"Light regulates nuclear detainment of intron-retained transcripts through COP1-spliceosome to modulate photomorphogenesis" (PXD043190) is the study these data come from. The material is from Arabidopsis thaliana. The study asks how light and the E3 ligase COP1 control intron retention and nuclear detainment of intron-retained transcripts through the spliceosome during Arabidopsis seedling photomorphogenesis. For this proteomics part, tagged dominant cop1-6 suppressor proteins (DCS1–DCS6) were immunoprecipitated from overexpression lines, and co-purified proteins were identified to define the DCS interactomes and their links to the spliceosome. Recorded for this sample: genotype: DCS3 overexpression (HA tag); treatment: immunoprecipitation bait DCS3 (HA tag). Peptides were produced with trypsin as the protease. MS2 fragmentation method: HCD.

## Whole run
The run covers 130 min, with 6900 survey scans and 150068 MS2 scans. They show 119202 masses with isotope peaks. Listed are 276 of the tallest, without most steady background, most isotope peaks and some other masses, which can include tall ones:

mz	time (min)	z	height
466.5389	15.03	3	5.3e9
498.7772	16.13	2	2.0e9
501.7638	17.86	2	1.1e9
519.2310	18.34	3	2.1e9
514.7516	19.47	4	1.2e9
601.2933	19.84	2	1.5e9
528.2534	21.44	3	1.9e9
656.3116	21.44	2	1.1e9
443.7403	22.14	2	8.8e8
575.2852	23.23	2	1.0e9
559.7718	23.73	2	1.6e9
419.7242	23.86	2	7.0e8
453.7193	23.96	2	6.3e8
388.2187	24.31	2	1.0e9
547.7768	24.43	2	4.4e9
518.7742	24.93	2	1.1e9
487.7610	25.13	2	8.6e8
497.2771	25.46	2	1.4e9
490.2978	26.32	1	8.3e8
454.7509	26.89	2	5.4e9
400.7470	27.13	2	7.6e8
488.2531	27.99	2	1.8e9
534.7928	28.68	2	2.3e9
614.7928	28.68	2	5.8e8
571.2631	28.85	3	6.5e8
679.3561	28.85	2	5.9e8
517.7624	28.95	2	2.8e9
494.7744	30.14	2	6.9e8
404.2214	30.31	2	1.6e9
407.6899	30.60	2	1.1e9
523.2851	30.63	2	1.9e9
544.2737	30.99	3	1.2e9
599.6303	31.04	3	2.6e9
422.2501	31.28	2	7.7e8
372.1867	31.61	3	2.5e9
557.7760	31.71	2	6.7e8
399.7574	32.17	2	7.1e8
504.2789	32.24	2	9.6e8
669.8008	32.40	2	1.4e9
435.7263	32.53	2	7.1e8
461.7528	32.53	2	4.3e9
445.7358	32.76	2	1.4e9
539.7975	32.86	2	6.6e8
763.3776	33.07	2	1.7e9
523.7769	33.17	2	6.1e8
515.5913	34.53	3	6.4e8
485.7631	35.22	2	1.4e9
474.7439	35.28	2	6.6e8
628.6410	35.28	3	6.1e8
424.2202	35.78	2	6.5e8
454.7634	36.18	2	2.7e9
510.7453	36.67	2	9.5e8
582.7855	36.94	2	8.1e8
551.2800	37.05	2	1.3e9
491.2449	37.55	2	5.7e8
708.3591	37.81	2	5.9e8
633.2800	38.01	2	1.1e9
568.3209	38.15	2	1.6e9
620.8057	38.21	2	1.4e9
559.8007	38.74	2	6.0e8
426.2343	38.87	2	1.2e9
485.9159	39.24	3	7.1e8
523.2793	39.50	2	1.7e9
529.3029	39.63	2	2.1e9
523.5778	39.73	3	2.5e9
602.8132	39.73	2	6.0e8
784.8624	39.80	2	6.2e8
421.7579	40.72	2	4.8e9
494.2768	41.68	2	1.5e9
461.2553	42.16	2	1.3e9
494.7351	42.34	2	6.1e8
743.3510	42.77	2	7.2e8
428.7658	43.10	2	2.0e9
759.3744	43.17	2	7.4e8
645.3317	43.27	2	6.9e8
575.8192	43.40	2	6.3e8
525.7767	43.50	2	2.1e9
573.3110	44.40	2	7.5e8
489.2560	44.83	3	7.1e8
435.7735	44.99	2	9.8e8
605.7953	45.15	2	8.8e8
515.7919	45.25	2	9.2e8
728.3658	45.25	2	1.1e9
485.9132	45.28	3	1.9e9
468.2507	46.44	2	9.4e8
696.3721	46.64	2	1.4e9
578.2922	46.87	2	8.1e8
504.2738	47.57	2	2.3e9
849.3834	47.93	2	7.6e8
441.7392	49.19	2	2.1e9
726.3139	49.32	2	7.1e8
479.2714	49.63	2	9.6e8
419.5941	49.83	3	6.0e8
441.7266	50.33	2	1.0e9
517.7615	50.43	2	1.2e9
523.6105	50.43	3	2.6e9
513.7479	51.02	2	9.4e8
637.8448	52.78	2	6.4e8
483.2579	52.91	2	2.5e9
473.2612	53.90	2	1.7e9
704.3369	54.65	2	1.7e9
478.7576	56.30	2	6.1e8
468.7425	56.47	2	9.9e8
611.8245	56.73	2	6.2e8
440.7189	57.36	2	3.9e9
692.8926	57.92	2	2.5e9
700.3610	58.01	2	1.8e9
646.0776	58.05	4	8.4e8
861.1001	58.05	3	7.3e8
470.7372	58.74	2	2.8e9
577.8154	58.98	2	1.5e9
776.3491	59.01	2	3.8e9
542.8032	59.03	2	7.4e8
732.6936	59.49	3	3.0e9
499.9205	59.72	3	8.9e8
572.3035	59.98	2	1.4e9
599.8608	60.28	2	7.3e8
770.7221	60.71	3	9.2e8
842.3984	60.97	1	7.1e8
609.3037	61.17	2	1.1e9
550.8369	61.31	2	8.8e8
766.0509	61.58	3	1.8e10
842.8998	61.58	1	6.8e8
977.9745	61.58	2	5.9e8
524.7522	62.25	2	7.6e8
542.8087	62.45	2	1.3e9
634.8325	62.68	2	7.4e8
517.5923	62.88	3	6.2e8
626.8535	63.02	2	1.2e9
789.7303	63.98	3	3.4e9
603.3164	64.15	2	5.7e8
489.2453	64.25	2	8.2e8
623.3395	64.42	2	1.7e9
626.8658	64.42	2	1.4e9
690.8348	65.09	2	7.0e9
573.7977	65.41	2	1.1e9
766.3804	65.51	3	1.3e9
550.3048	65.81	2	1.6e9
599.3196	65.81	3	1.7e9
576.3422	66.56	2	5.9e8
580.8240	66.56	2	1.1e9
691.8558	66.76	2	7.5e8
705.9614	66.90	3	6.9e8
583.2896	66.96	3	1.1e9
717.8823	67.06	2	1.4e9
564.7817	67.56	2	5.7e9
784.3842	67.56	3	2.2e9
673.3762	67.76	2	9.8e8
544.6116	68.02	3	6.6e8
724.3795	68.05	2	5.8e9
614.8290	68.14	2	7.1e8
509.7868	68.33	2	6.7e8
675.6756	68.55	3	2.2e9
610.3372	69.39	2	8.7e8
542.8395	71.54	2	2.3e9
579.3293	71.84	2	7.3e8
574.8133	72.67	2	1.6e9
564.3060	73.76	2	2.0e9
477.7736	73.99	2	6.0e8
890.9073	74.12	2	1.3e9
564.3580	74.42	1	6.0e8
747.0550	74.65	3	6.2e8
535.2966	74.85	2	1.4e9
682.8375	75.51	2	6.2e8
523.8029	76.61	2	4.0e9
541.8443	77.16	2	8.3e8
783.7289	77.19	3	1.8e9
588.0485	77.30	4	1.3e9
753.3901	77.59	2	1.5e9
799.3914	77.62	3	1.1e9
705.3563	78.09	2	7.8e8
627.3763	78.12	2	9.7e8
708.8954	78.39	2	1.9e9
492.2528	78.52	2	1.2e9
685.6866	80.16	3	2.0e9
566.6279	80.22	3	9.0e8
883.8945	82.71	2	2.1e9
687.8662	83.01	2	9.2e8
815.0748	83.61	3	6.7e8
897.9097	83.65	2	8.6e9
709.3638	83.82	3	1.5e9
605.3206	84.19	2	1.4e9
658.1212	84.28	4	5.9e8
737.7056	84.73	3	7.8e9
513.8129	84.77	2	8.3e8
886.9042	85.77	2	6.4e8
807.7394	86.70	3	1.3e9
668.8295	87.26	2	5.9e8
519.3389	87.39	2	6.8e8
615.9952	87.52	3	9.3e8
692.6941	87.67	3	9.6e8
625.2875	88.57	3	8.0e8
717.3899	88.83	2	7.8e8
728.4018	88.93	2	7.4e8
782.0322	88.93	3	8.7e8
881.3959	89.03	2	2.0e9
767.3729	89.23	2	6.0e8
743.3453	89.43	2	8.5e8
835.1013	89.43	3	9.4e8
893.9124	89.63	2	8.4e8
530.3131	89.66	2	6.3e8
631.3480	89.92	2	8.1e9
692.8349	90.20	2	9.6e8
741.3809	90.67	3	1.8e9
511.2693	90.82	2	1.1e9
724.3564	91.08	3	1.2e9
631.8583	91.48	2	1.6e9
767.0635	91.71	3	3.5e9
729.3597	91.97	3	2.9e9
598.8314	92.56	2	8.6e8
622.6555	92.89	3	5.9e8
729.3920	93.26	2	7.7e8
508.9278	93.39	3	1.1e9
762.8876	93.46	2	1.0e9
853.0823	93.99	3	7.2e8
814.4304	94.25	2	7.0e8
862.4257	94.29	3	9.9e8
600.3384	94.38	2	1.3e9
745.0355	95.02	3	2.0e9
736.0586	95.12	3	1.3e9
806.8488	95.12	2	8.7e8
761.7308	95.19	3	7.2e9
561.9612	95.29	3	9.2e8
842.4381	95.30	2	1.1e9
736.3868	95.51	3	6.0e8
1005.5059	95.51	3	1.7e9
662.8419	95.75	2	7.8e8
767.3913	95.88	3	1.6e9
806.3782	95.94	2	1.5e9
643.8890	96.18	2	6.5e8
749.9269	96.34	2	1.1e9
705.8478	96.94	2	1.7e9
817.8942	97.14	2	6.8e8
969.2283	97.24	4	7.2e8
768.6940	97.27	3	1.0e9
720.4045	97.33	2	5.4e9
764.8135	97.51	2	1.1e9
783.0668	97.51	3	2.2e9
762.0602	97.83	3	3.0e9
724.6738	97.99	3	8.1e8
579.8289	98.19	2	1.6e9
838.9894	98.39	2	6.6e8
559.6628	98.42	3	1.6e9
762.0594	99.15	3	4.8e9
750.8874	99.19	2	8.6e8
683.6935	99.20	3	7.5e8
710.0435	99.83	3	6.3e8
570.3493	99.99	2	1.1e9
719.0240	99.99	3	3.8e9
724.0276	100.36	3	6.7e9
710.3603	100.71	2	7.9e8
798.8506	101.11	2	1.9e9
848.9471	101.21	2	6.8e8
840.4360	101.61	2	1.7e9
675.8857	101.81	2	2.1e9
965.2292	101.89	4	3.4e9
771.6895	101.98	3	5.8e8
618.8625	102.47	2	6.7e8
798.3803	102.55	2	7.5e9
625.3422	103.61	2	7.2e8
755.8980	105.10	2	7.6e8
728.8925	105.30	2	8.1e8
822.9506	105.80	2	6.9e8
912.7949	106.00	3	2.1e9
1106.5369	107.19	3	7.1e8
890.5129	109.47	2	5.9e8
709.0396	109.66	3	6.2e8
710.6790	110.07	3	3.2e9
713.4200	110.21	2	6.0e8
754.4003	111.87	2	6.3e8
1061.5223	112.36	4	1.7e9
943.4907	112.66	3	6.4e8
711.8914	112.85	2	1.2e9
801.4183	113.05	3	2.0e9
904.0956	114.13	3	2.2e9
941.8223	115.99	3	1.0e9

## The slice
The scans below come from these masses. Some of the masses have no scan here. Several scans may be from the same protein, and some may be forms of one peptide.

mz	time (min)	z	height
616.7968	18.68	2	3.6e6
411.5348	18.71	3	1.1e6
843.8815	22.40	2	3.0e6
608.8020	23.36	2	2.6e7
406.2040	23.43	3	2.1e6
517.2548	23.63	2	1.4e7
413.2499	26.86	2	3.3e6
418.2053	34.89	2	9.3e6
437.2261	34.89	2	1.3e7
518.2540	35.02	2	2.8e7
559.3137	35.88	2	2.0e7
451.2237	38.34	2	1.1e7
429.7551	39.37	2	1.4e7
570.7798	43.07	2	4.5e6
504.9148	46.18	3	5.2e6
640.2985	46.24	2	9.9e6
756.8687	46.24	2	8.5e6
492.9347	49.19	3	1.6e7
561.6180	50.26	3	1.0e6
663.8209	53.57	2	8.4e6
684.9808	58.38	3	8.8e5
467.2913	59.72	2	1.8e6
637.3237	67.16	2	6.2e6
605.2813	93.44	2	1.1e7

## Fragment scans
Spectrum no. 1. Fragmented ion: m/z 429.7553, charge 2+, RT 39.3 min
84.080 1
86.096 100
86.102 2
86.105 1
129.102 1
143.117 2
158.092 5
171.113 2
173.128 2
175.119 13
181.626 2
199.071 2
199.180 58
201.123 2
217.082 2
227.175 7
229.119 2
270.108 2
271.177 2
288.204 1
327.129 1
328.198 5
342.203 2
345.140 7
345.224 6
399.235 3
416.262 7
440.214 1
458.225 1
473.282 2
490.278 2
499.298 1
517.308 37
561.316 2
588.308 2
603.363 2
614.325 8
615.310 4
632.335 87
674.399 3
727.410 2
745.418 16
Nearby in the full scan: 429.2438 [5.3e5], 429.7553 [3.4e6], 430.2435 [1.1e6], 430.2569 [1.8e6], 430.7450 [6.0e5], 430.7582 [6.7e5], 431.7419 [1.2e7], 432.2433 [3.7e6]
Interpretation: LIDTAGIR
Confidence: probable
Could also be: LLDTAGIR (unlikely)
Peak identities (top candidate): imm L/I 86.096, internal GI-CO 143.117, y1-NH3 158.092, internal GI 171.113, y1 175.119, internal DT-H2O 199.071, a2 199.180, internal ID-CO 201.123, internal DT 217.082, b2 227.175, internal ID 229.119, y2-NH3 271.177, y2 288.204, y3-NH3 328.198, b3 342.203, internal DTAG 345.140, y3 345.224, y4-NH3 399.235, y4 416.262, y5-H2O 499.298, y5 517.308, y6-H2O 614.325, y6-NH3 615.310, y6 632.335, y7-H2O 727.410, y7 745.418

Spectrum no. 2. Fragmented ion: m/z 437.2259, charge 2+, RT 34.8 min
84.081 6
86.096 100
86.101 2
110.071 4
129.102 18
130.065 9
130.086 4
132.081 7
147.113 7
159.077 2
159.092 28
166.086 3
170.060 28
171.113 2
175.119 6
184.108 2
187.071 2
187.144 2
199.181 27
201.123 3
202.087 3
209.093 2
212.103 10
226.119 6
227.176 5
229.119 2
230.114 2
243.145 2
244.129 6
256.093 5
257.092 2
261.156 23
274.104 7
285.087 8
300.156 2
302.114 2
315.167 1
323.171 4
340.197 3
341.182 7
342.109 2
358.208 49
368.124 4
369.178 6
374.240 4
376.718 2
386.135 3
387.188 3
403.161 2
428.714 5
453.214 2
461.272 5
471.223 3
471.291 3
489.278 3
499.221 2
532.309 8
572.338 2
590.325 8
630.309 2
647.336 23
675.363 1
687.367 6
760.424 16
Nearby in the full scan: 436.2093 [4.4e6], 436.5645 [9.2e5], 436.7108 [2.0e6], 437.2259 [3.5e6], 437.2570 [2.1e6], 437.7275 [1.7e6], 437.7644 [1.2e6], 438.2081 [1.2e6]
Interpretation: WDTIPNK
Confidence: confident
Peak identities: imm K-NH3 84.081, imm L/I 86.096, y1-H2O 129.102, y1-NH3 130.086, y1 147.113, imm W 159.092, internal PN-CO 184.108, internal PN 212.103, y2-H2O 243.145, y2-NH3 244.129, y2 261.156, b2 302.114, y3-H2O 340.197, y3-NH3 341.182, y3 358.208, b3 403.161, precursor-NH3^2 428.714, y4 471.291, y5 572.338, y6 687.367

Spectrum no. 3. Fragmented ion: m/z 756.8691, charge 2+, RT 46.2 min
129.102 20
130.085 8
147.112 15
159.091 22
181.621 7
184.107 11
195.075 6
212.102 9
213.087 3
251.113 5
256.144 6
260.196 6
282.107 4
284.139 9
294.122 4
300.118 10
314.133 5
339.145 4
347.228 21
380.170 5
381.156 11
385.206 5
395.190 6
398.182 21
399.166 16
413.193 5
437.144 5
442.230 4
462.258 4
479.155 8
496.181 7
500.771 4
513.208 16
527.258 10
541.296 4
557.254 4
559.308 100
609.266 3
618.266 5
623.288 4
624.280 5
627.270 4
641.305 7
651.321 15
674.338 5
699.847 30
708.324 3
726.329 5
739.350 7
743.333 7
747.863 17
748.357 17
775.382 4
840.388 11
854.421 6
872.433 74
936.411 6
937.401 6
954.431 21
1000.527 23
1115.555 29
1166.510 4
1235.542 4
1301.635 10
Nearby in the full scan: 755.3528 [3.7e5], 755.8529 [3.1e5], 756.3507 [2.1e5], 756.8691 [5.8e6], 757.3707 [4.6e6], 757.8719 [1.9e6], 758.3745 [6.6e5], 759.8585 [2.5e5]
Interpretation: NPWDKPTDPDSIK
Confidence: confident
Peak identities: y1-H2O 129.102, y1-NH3 130.085, y1 147.112, imm W 159.091, a2 184.107, b2-NH3 195.075, b2 212.102, internal DP 213.087, internal PW-CO 256.144, y2 260.196, internal PDS-H2O 282.107, internal PW 284.139, internal PDS 300.118, internal PTD 314.133, y3 347.228, b3-H2O 380.170, b3-NH3 381.156, b3 398.182, internal PWD 399.166, internal DKPT 442.230, y4 462.258, b4-NH3 496.181, y9^2 500.771, b4 513.208, internal PWDK 527.258, y5-H2O 541.296, y5 559.308, b11-H2O^2 618.266, b5-H2O 623.288, b5-NH3 624.280, b11^2 627.270, b5 641.305, y11^2 651.321, y6 674.338, y12^2 699.847, precursor-H2O^2 747.863, precursor-NH3^2 748.357, y7 775.382, y8-H2O 854.421, y8 872.433, b8-H2O 936.411, b8-NH3 937.401, b8 954.431, y9 1000.527, y10 1115.555, b10 1166.510, y11 1301.635

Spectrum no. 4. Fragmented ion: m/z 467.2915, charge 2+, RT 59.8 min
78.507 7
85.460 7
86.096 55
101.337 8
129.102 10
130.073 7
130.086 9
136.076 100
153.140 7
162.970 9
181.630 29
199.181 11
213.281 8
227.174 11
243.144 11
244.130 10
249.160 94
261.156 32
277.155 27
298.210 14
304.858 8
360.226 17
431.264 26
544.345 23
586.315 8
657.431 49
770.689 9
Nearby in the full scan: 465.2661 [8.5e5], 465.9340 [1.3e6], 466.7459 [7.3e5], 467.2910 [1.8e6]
Interpretation: YIILAVNK
Confidence: confident
Peak identities: imm L/I 86.096, y1-H2O 129.102, y1-NH3 130.086, imm Y 136.076, internal II-CO 199.181, internal II 227.174, y2-H2O 243.144, y2-NH3 244.130, a2 249.160, y2 261.156, b2 277.155, y3 360.226, y4 431.264, y5 544.345, y6 657.431

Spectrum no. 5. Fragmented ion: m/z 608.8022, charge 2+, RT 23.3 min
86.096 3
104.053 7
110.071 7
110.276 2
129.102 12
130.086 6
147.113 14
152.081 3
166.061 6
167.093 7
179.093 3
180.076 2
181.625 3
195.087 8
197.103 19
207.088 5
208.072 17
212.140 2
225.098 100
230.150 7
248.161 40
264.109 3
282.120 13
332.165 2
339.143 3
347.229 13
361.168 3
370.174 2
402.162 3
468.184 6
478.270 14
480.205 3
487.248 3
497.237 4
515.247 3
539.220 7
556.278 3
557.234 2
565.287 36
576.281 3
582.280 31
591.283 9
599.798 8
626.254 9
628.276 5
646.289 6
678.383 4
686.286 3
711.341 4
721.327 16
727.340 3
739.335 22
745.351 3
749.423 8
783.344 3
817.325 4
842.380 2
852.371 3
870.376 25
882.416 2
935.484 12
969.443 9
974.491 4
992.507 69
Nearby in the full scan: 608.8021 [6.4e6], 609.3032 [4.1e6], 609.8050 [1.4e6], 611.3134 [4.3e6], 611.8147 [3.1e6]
Interpretation: SHGGEASIMVTK
Confidence: confident
Peak identities: imm L/I 86.096, imm M 104.053, imm H 110.071, y1-H2O 129.102, y1-NH3 130.086, y1 147.113, internal HG-CO 167.093, internal HG 195.087, a2 197.103, b2-H2O 207.088, b2 225.098, y2-H2O 230.150, y2 248.161, b3-H2O 264.109, b3 282.120, internal SIM 332.165, b4 339.143, y3 347.229, b8-H2O^2 361.168, b8^2 370.174, b5 468.184, y4 478.270, b6 539.220, y11-H2O^2 556.278, y11^2 565.287, precursor-H2O^2 599.798, b7 626.254, y6 678.383, a8 711.341, b8-H2O 721.327, b8 739.335, y7 749.423, a9 842.380, b9-H2O 852.371, b9 870.376, y9 935.484, b10 969.443, y10-H2O 974.491, y10 992.507

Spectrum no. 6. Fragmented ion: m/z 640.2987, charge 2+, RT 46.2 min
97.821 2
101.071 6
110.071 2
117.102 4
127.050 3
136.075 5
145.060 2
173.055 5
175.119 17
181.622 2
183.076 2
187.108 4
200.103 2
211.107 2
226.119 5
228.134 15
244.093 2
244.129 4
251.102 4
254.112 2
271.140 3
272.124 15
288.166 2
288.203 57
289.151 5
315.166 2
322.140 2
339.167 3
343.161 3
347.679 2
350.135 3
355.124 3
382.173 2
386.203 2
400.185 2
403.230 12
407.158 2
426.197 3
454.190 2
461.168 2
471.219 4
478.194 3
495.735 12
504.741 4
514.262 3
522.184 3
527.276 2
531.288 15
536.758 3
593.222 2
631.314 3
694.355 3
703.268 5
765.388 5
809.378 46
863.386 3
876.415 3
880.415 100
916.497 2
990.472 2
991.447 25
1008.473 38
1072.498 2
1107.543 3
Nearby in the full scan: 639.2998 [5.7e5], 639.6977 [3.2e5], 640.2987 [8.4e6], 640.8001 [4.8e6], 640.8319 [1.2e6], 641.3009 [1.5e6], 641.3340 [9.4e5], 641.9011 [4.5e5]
Interpretation: PSSQADYAGEVR
Confidence: likely
Peak identities: imm Q 101.071, imm Y 136.075, y1 175.119, internal QA 200.103, a3 244.129, b3-H2O 254.112, b3 272.124, y6-NH3^2 339.167, y6^2 347.679, internal ADY 350.135, b4-H2O 382.173, y3-NH3 386.203, b4 400.185, y3 403.230, internal DYAG 407.158, b5-NH3 454.190, b5 471.219, internal QADY 478.194, y9-H2O^2 495.735, y9^2 504.741, y5-NH3 514.262, y5 531.288, y6 694.355, y7 809.378, y8-NH3 863.386, y8 880.415, y9-H2O 990.472, y9-NH3 991.447, y9 1008.473

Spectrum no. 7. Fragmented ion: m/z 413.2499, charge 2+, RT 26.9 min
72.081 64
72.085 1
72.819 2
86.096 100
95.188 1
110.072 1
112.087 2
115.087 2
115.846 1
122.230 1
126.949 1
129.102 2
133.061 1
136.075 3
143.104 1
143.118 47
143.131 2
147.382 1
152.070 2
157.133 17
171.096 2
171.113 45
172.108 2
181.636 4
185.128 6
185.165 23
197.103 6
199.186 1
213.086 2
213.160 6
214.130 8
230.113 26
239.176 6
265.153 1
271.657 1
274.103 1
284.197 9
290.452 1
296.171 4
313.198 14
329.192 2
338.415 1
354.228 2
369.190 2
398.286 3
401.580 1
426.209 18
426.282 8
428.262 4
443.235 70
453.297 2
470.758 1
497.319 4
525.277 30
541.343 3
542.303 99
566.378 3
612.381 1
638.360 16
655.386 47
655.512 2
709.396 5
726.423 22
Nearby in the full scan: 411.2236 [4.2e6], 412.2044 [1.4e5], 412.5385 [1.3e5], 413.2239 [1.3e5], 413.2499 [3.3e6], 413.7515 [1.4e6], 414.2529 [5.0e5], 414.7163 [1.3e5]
Interpretation: VAIVGRPN
Confidence: confident
Peak identities: imm V 72.081, imm L/I 86.096, imm R-NH3 112.087, y1 133.061, a2 143.118, internal AI-CO 157.133, b2 171.113, internal AI 185.128, internal IV-CO 185.165, y2-NH3 213.086, internal IV 213.160, internal GR 214.130, y2 230.113, y5^2 271.657, b3 284.197, internal VGR 313.198, y3-NH3 369.190, y4-NH3 426.209, internal IVGR 426.282, y4 443.235, y5-NH3 525.277, y5 542.303, y6-NH3 638.360, y6 655.386, y7-NH3 709.396, y7 726.423

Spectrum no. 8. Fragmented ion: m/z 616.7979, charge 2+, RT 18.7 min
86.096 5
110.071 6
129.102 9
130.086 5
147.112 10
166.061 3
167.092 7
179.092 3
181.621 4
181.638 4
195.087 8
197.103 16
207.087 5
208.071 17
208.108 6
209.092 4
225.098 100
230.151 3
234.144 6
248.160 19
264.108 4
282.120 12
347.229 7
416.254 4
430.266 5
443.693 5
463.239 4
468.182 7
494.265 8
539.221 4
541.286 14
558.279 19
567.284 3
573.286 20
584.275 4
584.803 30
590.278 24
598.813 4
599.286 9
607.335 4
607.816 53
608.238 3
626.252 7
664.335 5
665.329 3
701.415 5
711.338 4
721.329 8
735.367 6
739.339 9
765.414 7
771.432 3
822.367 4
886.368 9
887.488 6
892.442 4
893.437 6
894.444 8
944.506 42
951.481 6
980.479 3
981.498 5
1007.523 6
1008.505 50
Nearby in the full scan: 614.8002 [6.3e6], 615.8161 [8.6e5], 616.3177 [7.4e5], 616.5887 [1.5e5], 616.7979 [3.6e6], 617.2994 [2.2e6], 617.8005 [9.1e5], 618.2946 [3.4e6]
Against scan 5, this peptide measures about 15.99 Da heavier. The peaks in common include scan 5's b3, b5, b6, b7, b8, y1, y2 and y3. Moved by the same mass: scan 5's b9 to 886.368, y4 to 494.265, y7 to 765.414, y9 to 951.481, y10 to 1008.505.
Interpretation: SHGGEASIM(+15.99)VTK
Confidence: confident
Peak identities: imm L/I 86.096, imm H 110.071, y1-H2O 129.102, y1-NH3 130.086, y1 147.112, internal HG-CO 167.092, internal HG 195.087, a2 197.103, b2-H2O 207.087, b2 225.098, y2-H2O 230.151, y2 248.160, b3-H2O 264.108, b3 282.120, y3 347.229, y4-CH4SO 430.266, b9^2 443.693, b5 468.182, y4 494.265, b6 539.221, y11-CH4SO^2 541.286, y11^2 573.286, precursor-CH4SO^2 584.803, b7-H2O 608.238, b7 626.252, y7-CH4SO 701.415, a8 711.338, b8-H2O 721.329, b8 739.339, y7 765.414, b9 886.368, y9-CH4SO 887.488, y10-CH4SO 944.506, y9 951.481, y10 1008.505

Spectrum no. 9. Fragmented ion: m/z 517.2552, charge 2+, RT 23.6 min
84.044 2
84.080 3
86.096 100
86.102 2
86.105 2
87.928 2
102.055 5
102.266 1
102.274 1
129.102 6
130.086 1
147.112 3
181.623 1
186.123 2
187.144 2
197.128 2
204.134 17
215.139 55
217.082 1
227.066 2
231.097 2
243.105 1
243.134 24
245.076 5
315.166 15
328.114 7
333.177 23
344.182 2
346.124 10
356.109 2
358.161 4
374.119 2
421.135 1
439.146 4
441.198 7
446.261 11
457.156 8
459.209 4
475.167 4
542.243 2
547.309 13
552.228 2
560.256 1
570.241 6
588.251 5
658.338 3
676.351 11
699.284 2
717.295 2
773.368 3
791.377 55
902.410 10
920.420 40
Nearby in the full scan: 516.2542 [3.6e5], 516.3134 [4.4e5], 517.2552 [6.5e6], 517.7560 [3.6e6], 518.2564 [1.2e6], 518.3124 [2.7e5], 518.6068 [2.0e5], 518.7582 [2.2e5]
Interpretation: IEDETIEGK
Confidence: confident
Peak identities: imm E-H2O 84.044, imm K-NH3 84.080, imm L/I 86.096, imm E 102.055, y1-H2O 129.102, y1-NH3 130.086, y1 147.112, y2-H2O 186.123, y2 204.134, a2 215.139, internal ED-CO 217.082, internal ED-H2O 227.066, internal ET 231.097, b2 243.134, internal ED 245.076, y3-H2O 315.166, internal DET-H2O 328.114, y3 333.177, internal ETI 344.182, internal DET 346.124, internal EDE-H2O 356.109, b3 358.161, internal EDE 374.119, y4 446.261, internal DETI 459.209, internal EDET 475.167, y5 547.309, a5 560.256, b5-H2O 570.241, b5 588.251, y6-H2O 658.338, y6 676.351, y7-H2O 773.368, y7 791.377, y8-H2O 902.410, y8 920.420

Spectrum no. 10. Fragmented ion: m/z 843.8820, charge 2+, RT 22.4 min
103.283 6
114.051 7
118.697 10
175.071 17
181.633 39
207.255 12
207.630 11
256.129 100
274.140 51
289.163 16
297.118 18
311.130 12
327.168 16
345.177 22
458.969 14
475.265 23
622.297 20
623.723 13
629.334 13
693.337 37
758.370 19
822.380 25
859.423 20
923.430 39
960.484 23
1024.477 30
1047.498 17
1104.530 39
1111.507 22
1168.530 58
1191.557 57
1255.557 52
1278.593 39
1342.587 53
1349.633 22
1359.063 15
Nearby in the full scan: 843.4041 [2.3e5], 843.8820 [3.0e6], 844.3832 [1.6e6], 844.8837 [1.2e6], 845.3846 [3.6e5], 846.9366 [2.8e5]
Interpretation: SSVASSGSTTEAM(+15.99)SVNR
Confidence: confident
Peak identities: b2 175.071, b3-H2O 256.129, b3 274.140, y2 289.163, b4-H2O 327.168, b4 345.177, y4 475.265, y5 622.297, y6-CH4SO 629.334, y6 693.337, y7 822.380, y8-CH4SO 859.423, y8 923.430, y9 1024.477, y11-CH4SO 1104.530, y10 1111.507, y11 1168.530, y12-CH4SO 1191.557, y12 1255.557, y13-CH4SO 1278.593, y13 1342.587, y14-CH4SO 1349.633

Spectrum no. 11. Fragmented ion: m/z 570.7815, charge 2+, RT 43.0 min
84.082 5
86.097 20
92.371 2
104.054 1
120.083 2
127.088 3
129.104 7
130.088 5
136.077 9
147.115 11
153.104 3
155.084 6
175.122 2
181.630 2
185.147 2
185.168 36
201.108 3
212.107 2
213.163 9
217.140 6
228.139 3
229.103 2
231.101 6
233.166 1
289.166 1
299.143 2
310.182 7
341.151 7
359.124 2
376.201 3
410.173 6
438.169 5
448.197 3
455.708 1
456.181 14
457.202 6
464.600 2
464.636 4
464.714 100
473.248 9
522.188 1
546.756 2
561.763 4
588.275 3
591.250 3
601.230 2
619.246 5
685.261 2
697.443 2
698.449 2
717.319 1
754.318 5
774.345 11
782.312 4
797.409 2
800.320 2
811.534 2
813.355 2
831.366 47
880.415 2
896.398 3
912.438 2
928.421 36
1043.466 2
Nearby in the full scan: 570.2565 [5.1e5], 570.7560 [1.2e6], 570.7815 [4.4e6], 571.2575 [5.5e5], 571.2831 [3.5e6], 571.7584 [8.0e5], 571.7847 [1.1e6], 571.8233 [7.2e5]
Interpretation: LVPGGEDYYK
Confidence: confident
Peak identities: imm K-NH3 84.082, imm L/I 86.097, internal PG-CO 127.088, y1-H2O 129.104, y1-NH3 130.088, imm Y 136.077, y1 147.115, internal PG 155.084, a2 185.168, internal PGG 212.107, b2 213.163, y2 310.182, internal PGGE 341.151, internal GGED 359.124, y8-H2O^2 455.708, internal PGGED 456.181, y8^2 464.714, y3 473.248, y4 588.275, internal PGGEDY 619.246, y5 717.319, y6 774.345, y7-H2O 813.355, y7 831.366, y8 928.421

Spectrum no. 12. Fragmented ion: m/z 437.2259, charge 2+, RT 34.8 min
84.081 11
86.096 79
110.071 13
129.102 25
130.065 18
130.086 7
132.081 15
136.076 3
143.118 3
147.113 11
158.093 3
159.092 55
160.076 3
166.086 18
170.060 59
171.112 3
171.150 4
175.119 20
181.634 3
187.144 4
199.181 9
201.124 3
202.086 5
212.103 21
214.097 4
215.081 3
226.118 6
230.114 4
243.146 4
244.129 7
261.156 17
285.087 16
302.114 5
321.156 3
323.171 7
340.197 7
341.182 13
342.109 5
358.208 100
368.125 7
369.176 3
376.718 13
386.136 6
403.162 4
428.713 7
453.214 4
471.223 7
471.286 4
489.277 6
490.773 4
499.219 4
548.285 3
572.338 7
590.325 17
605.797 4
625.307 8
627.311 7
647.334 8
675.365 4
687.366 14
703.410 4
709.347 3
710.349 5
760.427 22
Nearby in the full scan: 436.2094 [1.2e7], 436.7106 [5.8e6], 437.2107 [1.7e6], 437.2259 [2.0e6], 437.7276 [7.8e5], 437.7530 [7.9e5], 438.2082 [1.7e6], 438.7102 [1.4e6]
The same precursor as scan 2 and at about the same time. Recurring here: scan 2's b2, b3, y1, y2, y3, y4, y5 and y6.
Interpretation: WDTIPNK
Confidence: confident
Peak identities: imm K-NH3 84.081, imm L/I 86.096, y1-H2O 129.102, y1-NH3 130.086, y1 147.113, imm W 159.092, internal PN 212.103, y2-H2O 243.146, y2-NH3 244.129, y2 261.156, b2 302.114, y3-H2O 340.197, y3-NH3 341.182, y3 358.208, b3 403.162, precursor-NH3^2 428.713, y4 471.286, y5 572.338, y6 687.366

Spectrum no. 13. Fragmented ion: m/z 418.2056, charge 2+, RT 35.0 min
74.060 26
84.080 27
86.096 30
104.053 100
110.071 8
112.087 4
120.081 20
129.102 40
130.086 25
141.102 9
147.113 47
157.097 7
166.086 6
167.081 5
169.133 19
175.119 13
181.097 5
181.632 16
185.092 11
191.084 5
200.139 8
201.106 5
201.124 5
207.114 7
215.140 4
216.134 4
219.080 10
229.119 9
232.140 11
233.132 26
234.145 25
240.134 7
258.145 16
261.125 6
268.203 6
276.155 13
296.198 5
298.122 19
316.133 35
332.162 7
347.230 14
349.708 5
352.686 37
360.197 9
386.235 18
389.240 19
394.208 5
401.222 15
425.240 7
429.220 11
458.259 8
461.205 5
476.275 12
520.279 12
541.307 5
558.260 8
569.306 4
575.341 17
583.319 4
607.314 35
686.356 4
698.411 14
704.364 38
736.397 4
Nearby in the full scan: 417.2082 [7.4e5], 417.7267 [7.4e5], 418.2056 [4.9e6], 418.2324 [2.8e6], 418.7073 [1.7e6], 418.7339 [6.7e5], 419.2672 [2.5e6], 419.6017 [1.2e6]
Interpretation: MPSMIEK
Confidence: confident
Peak identities: imm K-NH3 84.080, imm L/I 86.096, imm M 104.053, y1-H2O 129.102, y1-NH3 130.086, y1 147.113, internal PS-CO 157.097, internal PS-H2O 167.081, internal PS 185.092, internal SM-CO 191.084, a2 201.106, internal SM 219.080, y2-H2O 258.145, y2 276.155, b3-H2O 298.122, b3 316.133, internal SMI 332.162, y6^2 352.686, y3 389.240, internal PSMI 429.220, internal SMIE 461.205, y4 520.279, internal PSMIE 558.260, y5 607.314, y6-H2O 686.356, y6 704.364

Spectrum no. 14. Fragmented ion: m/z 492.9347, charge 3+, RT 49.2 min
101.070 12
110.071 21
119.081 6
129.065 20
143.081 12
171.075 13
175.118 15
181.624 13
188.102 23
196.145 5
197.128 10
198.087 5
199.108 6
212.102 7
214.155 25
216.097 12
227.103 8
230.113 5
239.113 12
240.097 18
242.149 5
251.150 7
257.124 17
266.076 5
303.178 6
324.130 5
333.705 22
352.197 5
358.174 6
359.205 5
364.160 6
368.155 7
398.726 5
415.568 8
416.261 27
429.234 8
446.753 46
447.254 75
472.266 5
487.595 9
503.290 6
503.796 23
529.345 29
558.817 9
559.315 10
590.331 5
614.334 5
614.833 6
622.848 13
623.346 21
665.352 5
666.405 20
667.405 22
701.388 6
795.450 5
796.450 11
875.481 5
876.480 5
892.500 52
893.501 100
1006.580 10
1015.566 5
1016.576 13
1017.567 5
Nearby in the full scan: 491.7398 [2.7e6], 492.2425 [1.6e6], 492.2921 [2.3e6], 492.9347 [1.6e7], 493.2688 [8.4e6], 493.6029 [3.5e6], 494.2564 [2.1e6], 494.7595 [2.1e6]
Interpretation: NTQQIPEHLLQR
Confidence: confident
Peak identities: imm Q 101.070, imm H 110.071, y1 175.118, a2 188.102, b2-H2O 198.087, b2 216.097, y2 303.178, y5^2 333.705, internal TQQ 358.174, internal PEH 364.160, y3 416.261, y7^2 446.753, y8^2 503.290, y4 529.345, internal PEHLL 590.331, y5 666.405, y6 795.450, y7-NH3 875.481, y7-NH3 iso1 876.480, y7 892.500

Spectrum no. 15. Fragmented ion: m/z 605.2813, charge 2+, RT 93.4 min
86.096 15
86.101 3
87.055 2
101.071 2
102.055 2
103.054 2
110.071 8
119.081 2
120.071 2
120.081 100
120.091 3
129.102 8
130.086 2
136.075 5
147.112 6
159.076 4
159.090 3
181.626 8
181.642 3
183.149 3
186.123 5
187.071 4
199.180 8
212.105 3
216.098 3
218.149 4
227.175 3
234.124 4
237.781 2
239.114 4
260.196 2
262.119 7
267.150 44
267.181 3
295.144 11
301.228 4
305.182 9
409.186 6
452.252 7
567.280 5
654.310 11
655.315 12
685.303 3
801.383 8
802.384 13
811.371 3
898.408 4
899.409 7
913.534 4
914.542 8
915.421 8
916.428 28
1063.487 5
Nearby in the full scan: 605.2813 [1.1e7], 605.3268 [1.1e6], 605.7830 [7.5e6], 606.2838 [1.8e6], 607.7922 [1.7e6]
Interpretation: FFNFSDFSAK
Confidence: confident
Peak identities: imm N 87.055, imm F 120.081, y1-H2O 129.102, y1-NH3 130.086, y1 147.112, internal SA 159.076, y2 218.149, internal FN-CO 234.124, internal FN 262.119, a2 267.150, b2 295.144, y3 305.182, b3 409.186, y4 452.252, y5 567.280, y6 654.310, y7 801.383, y8-NH3 898.408, y8 915.421

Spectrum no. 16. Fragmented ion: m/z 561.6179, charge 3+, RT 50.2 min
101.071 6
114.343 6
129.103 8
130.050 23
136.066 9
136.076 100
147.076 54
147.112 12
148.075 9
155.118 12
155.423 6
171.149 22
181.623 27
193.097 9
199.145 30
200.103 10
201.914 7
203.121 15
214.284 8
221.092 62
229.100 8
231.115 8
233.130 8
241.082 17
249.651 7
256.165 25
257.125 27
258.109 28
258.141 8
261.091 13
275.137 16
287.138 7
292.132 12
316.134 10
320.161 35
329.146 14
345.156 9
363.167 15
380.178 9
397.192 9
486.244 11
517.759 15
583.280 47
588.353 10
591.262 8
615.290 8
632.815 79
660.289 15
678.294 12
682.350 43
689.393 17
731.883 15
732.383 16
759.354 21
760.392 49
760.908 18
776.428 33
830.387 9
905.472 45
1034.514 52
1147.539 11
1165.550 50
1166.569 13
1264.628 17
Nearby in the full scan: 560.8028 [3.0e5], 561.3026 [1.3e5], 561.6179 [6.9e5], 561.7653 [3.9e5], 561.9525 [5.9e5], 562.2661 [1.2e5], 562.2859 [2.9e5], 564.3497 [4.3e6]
Interpretation: YGVVVMEESTGRVEK
Confidence: confident
Peak identities: y1-H2O 129.103, imm Y 136.076, y1 147.112, internal VV-CO 171.149, a2 193.097, internal VV 199.145, internal VM-CO 203.121, b2 221.092, internal VM 231.115, internal GVV 256.165, y2-H2O 258.141, internal ME 261.091, b3 320.161, y9^2 517.759, y10^2 583.280, y5 588.353, y11^2 632.815, y12^2 682.350, y6 689.393, y13^2 731.883, y13^2 iso1 732.383, y14^2 760.392, y7 776.428, y8 905.472, y9 1034.514, y10-H2O 1147.539, y10 1165.550, y11 1264.628

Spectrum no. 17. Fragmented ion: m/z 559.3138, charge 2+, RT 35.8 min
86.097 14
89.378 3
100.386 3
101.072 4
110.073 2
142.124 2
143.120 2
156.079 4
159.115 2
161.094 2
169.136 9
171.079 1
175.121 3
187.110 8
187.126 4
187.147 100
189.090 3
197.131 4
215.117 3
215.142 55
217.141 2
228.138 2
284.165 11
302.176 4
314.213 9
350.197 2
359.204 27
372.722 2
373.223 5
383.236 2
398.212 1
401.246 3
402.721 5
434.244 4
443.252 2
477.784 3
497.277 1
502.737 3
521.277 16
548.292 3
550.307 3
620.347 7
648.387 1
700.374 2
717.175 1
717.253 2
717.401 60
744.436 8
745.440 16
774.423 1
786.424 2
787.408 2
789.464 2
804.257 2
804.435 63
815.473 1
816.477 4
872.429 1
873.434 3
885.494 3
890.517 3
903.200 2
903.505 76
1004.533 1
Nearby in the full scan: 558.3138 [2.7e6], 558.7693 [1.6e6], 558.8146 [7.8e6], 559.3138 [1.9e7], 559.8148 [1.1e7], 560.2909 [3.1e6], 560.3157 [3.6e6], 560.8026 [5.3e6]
Interpretation: TIVSPVSGTTR
Confidence: confident
Peak identities: imm L/I 86.097, internal VS-CO 159.115, y1 175.121, internal VS 187.110, a2 187.147, b2-H2O 197.131, b2 215.142, internal VSP 284.165, b3 314.213, y7-H2O^2 350.197, y7^2 359.204, b4-H2O 383.236, b4 401.246, y8^2 402.721, y4 434.244, y9-H2O^2 443.252, y5 521.277, y6 620.347, y7-NH3 700.374, y7 717.401, y8-H2O 786.424, y8-NH3 787.408, y8 804.435, y9-H2O 885.494, y9 903.505

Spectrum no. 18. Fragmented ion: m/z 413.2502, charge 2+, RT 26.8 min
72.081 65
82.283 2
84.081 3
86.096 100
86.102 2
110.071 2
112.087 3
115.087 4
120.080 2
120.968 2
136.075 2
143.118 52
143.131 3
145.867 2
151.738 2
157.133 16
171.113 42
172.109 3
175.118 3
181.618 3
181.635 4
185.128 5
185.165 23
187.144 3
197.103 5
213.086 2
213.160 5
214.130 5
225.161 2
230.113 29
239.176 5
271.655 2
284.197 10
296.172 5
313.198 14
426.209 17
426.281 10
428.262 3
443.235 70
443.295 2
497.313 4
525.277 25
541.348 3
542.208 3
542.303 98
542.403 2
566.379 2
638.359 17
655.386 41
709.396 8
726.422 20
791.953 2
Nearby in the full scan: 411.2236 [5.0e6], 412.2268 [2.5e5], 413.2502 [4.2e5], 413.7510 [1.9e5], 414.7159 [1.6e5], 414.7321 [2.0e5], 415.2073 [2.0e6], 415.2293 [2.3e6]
Same precursor as scan 7 and at about the same time. Shared peaks include that scan's b2, b3, y2, y4, y5, y5^2, y6 and y7.
Interpretation: VAIVGRPN
Confidence: confident
Peak identities: imm V 72.081, imm L/I 86.096, imm R-NH3 112.087, a2 143.118, internal AI-CO 157.133, b2 171.113, internal AI 185.128, internal IV-CO 185.165, y2-NH3 213.086, internal IV 213.160, internal GR 214.130, y2 230.113, y5^2 271.655, b3 284.197, internal VGR 313.198, y4-NH3 426.209, internal IVGR 426.281, y4 443.235, y5-NH3 525.277, y5 542.303, y6-NH3 638.359, y6 655.386, y7-NH3 709.396, y7 726.422

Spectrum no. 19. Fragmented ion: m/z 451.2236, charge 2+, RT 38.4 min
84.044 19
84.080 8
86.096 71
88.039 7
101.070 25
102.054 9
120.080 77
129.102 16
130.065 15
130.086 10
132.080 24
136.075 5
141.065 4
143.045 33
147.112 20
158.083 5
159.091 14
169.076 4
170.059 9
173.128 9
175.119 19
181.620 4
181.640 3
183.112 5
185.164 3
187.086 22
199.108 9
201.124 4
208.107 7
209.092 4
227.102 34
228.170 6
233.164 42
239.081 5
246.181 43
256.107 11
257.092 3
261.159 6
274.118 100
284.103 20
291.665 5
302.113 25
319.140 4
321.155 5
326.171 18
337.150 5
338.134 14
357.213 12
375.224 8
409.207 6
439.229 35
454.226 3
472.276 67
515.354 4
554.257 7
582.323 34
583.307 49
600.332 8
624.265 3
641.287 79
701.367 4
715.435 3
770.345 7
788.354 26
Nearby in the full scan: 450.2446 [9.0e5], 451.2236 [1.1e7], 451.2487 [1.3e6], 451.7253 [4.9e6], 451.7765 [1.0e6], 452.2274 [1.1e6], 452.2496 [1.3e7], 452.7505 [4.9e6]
Interpretation: LFSDTYR
Confidence: probable
Peak identities: imm L/I 86.096, imm D 88.039, imm F 120.080, imm Y 136.075, y1 175.119, a2 233.164, b2 261.159, y2-NH3 321.155, y3 439.229, y4 554.257, y5-NH3 624.265, y5 641.287, y6-H2O 770.345, y6 788.354

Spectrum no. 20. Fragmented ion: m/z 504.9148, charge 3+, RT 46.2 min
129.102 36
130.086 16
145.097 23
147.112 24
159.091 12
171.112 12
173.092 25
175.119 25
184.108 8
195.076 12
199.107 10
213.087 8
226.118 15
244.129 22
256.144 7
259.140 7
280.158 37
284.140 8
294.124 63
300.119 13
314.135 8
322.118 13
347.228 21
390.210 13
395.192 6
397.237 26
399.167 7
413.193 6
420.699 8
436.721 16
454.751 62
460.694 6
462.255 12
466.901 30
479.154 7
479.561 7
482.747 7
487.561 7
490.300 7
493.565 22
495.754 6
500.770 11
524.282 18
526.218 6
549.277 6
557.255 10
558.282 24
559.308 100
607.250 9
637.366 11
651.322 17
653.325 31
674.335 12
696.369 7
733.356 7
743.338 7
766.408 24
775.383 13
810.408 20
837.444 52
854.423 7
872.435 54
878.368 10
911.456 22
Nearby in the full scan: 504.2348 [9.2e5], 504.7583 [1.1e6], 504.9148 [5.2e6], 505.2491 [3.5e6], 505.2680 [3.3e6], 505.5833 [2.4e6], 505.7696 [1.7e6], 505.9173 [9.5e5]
The same neutral mass as scan 3, in a different charge state and at about the same time. The peaks in common include scan 3's y3, y4, y5, y6, y7, y8, y9^2 and y11^2.
Interpretation: NPWDKPTDPDSIK
Confidence: confident
Peak identities: y1-H2O 129.102, y1-NH3 130.086, y1 147.112, imm W 159.091, a2 184.108, b2-NH3 195.076, y5^2 280.158, internal PDS 300.119, internal PTD 314.135, y3 347.228, internal PWD 399.167, y8^2 436.721, y4 462.255, y12^3 466.901, y9^2 500.770, internal PTDPD 526.218, y10-H2O^2 549.277, y10^2 558.282, y5 559.308, y11^2 651.322, y6 674.335, y7 775.383, y8-H2O 854.423, y8 872.435
Likely also present: TAALEFTTR (2+, m/z 505.27): b2 173.092, y1 175.119, b3 244.129, y4 524.282, y5 653.325, y6 766.408, y7 837.444

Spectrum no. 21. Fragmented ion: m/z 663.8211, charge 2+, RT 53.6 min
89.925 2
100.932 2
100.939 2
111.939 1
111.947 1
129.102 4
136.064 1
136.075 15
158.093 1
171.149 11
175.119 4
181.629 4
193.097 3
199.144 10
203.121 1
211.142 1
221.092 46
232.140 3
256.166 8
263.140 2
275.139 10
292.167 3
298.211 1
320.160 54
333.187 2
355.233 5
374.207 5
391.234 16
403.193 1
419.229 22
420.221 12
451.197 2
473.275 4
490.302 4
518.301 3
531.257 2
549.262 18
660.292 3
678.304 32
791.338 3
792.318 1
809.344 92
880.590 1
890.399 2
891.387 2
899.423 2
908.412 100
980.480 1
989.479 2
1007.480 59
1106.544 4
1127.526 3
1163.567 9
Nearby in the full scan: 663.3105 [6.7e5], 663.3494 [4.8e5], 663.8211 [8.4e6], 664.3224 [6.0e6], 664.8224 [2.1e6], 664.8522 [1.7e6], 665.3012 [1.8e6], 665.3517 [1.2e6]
Relative to scan 16, this peptide measures about 356.20 Da lighter. The peaks in common include that scan's b2 and b3. Moved by the same mass: that scan's y6 to 333.187 (y3 here), y7 to 420.221 (y4 here), y8 to 549.262 (y5 here), y9 to 678.304 (y6 here), y10 to 809.344 (y7 here).
Interpretation: YGVVVMEESTGR
Confidence: confident
Peak identities: imm Y 136.075, y1-NH3 158.093, internal VV-CO 171.149, y1 175.119, a2 193.097, internal VV 199.144, b2 221.092, y2 232.140, internal GVV 256.166, a3 292.167, internal VVV 298.211, b3 320.160, y3 333.187, internal GVVV 355.233, a4 391.234, y4-NH3 403.193, b4 419.229, y4 420.221, a5 490.302, b5 518.301, y5-H2O 531.257, y5 549.262, y6-H2O 660.292, y6 678.304, y7-H2O 791.338, y7-NH3 792.318, y7 809.344, y8-H2O 890.399, y8-NH3 891.387, y8 908.412, y9-H2O 989.479, y9 1007.480, y10 1106.544, y11 1163.567

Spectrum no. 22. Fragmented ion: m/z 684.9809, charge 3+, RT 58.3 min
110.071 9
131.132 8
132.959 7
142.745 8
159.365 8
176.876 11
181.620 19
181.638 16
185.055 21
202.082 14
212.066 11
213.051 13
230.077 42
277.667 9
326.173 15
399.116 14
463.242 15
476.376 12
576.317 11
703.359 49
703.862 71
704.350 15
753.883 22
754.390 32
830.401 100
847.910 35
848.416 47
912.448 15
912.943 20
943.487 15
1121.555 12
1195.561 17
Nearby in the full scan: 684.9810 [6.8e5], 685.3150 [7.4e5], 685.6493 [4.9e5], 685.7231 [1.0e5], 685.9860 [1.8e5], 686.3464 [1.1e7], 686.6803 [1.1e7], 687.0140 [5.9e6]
Interpretation: DNEGMTPLDHLPQGQGSEK
Confidence: probable
Peak identities: imm H 110.071, a2 202.082, b2-H2O 212.066, b2-NH3 213.051, b2 230.077, internal PLD 326.173, b4-NH3 399.116, y9-H2O^2 463.242, internal PLDHL 576.317, y13^2 703.359, y13^2 iso1 703.862, y14^2 753.883, y14^2 iso1 754.390, y8 830.401, y16^2 847.910, y16^2 iso1 848.416, y9 943.487

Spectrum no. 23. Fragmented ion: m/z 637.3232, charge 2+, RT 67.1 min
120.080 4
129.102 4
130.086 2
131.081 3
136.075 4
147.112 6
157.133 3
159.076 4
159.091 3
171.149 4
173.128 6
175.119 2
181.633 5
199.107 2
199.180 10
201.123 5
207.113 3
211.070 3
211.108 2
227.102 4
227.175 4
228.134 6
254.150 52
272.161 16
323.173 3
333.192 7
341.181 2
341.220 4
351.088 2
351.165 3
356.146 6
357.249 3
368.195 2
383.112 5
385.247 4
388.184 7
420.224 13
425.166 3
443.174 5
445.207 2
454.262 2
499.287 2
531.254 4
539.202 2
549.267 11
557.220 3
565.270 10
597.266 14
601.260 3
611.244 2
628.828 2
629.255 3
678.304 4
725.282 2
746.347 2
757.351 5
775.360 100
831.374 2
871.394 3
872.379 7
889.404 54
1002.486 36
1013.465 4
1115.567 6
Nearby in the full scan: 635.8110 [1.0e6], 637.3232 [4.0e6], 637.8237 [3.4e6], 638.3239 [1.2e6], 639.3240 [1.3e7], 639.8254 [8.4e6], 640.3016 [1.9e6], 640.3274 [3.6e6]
Interpretation: ASILNPEESWK
Confidence: confident
Peak identities: y1-H2O 129.102, y1-NH3 130.086, a2 131.081, y1 147.112, b2 159.076, imm W 159.091, internal SI-CO 173.128, internal PE-CO 199.107, internal IL-CO 199.180, internal SI 201.123, internal PE 227.102, internal IL 227.175, internal LN 228.134, b3-H2O 254.150, b3 272.161, y2 333.192, internal ILN 341.220, internal PEE 356.146, a4 357.249, b4 385.247, y6^2 388.184, y3 420.224, internal PEES 443.174, y7^2 445.207, b5 499.287, y4-H2O 531.254, y4 549.267, internal PEESW 629.255, y5 678.304, y6-H2O 757.351, y6 775.360, y7-H2O 871.394, y7-NH3 872.379, y7 889.404, y8 1002.486, y9 1115.567

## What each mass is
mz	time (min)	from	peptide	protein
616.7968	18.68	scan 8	SHGGEASIM(+15.99)VTK	CYT1
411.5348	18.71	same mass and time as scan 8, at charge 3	SHGGEASIM(+15.99)VTK	CYT1
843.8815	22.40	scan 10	SSVASSGSTTEAM(+15.99)SVNR	GTPase Der (A0A178VLJ5)
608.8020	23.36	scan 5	SHGGEASIMVTK	CYT1
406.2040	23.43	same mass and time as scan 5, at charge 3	SHGGEASIMVTK	CYT1
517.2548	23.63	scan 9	IEDETIEGK	GTPase Der (A0A178VLJ5)
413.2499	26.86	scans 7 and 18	VAIVGRPN	GTPase Der (A0A178VLJ5)
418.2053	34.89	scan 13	MPSMIEK	GTPase Der (A0A178VLJ5)
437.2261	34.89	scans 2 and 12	WDTIPNK	GTPase Der (A0A178VLJ5)
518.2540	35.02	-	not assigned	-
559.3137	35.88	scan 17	TIVSPVSGTTR	GTPase Der (A0A178VLJ5)
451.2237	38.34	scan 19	LFSDTYR	GTPase Der (A0A178VLJ5)
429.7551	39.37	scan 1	LIDTAGIR	GTPase Der (A0A178VLJ5)
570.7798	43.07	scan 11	LVPGGEDYYK	RPP8 (or a close relative)
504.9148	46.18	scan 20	NPWDKPTDPDSIK	ndhL
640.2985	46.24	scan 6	PSSQADYAGEVR (uncertain)	-
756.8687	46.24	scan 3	NPWDKPTDPDSIK	ndhL
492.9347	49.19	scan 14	NTQQIPEHLLQR	GTPase Der (A0A178VLJ5)
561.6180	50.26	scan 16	YGVVVMEESTGRVEK	CYT1
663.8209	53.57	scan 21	YGVVVMEESTGR	CYT1
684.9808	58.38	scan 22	DNEGMTPLDHLPQGQGSEK	AAA-type ATPase family protein / ankyrin repeat family protein (Q9C5C7)
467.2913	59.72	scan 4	YIILAVNK	GTPase Der (A0A178VLJ5)
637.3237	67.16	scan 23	ASILNPEESWK	RPP8 (or a close relative)
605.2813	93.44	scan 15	FFNFSDFSAK	AAA-type ATPase family protein / ankyrin repeat family protein (Q9C5C7)

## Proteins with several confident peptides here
- Scans 1, 2, 4, 7, 9, 10, 12, 13, 14, 17, 18 and 19: 10 peptides of GTPase Der (AXX17_At3g12040, A0A178VLJ5). These scans cover residues 129-137, 149-168, 253-259, 300-307, 406-416, 433-440, 443-459, 505-511 and 615-621 of its 675 residues.
- Scans 5, 8, 16 and 21: 3 peptides of Mannose-1-phosphate guanylyltransferase 1 (CYT1, O22287). These scans cover residues 127-138 and 145-159 of its 361 residues.
- Scans 11 and 23: 2 peptides of Disease resistance protein RPP8 (RPP8, Q8W4J9). These scans cover residues 318-328 and 885-894 of its 908 residues. Each could also come from a close relative.
- Scans 15 and 22: 2 peptides of AAA-type ATPase family protein / ankyrin repeat family protein (At3g24530, Q9C5C7). These scans cover residues 154-172 and 376-385 of its 481 residues.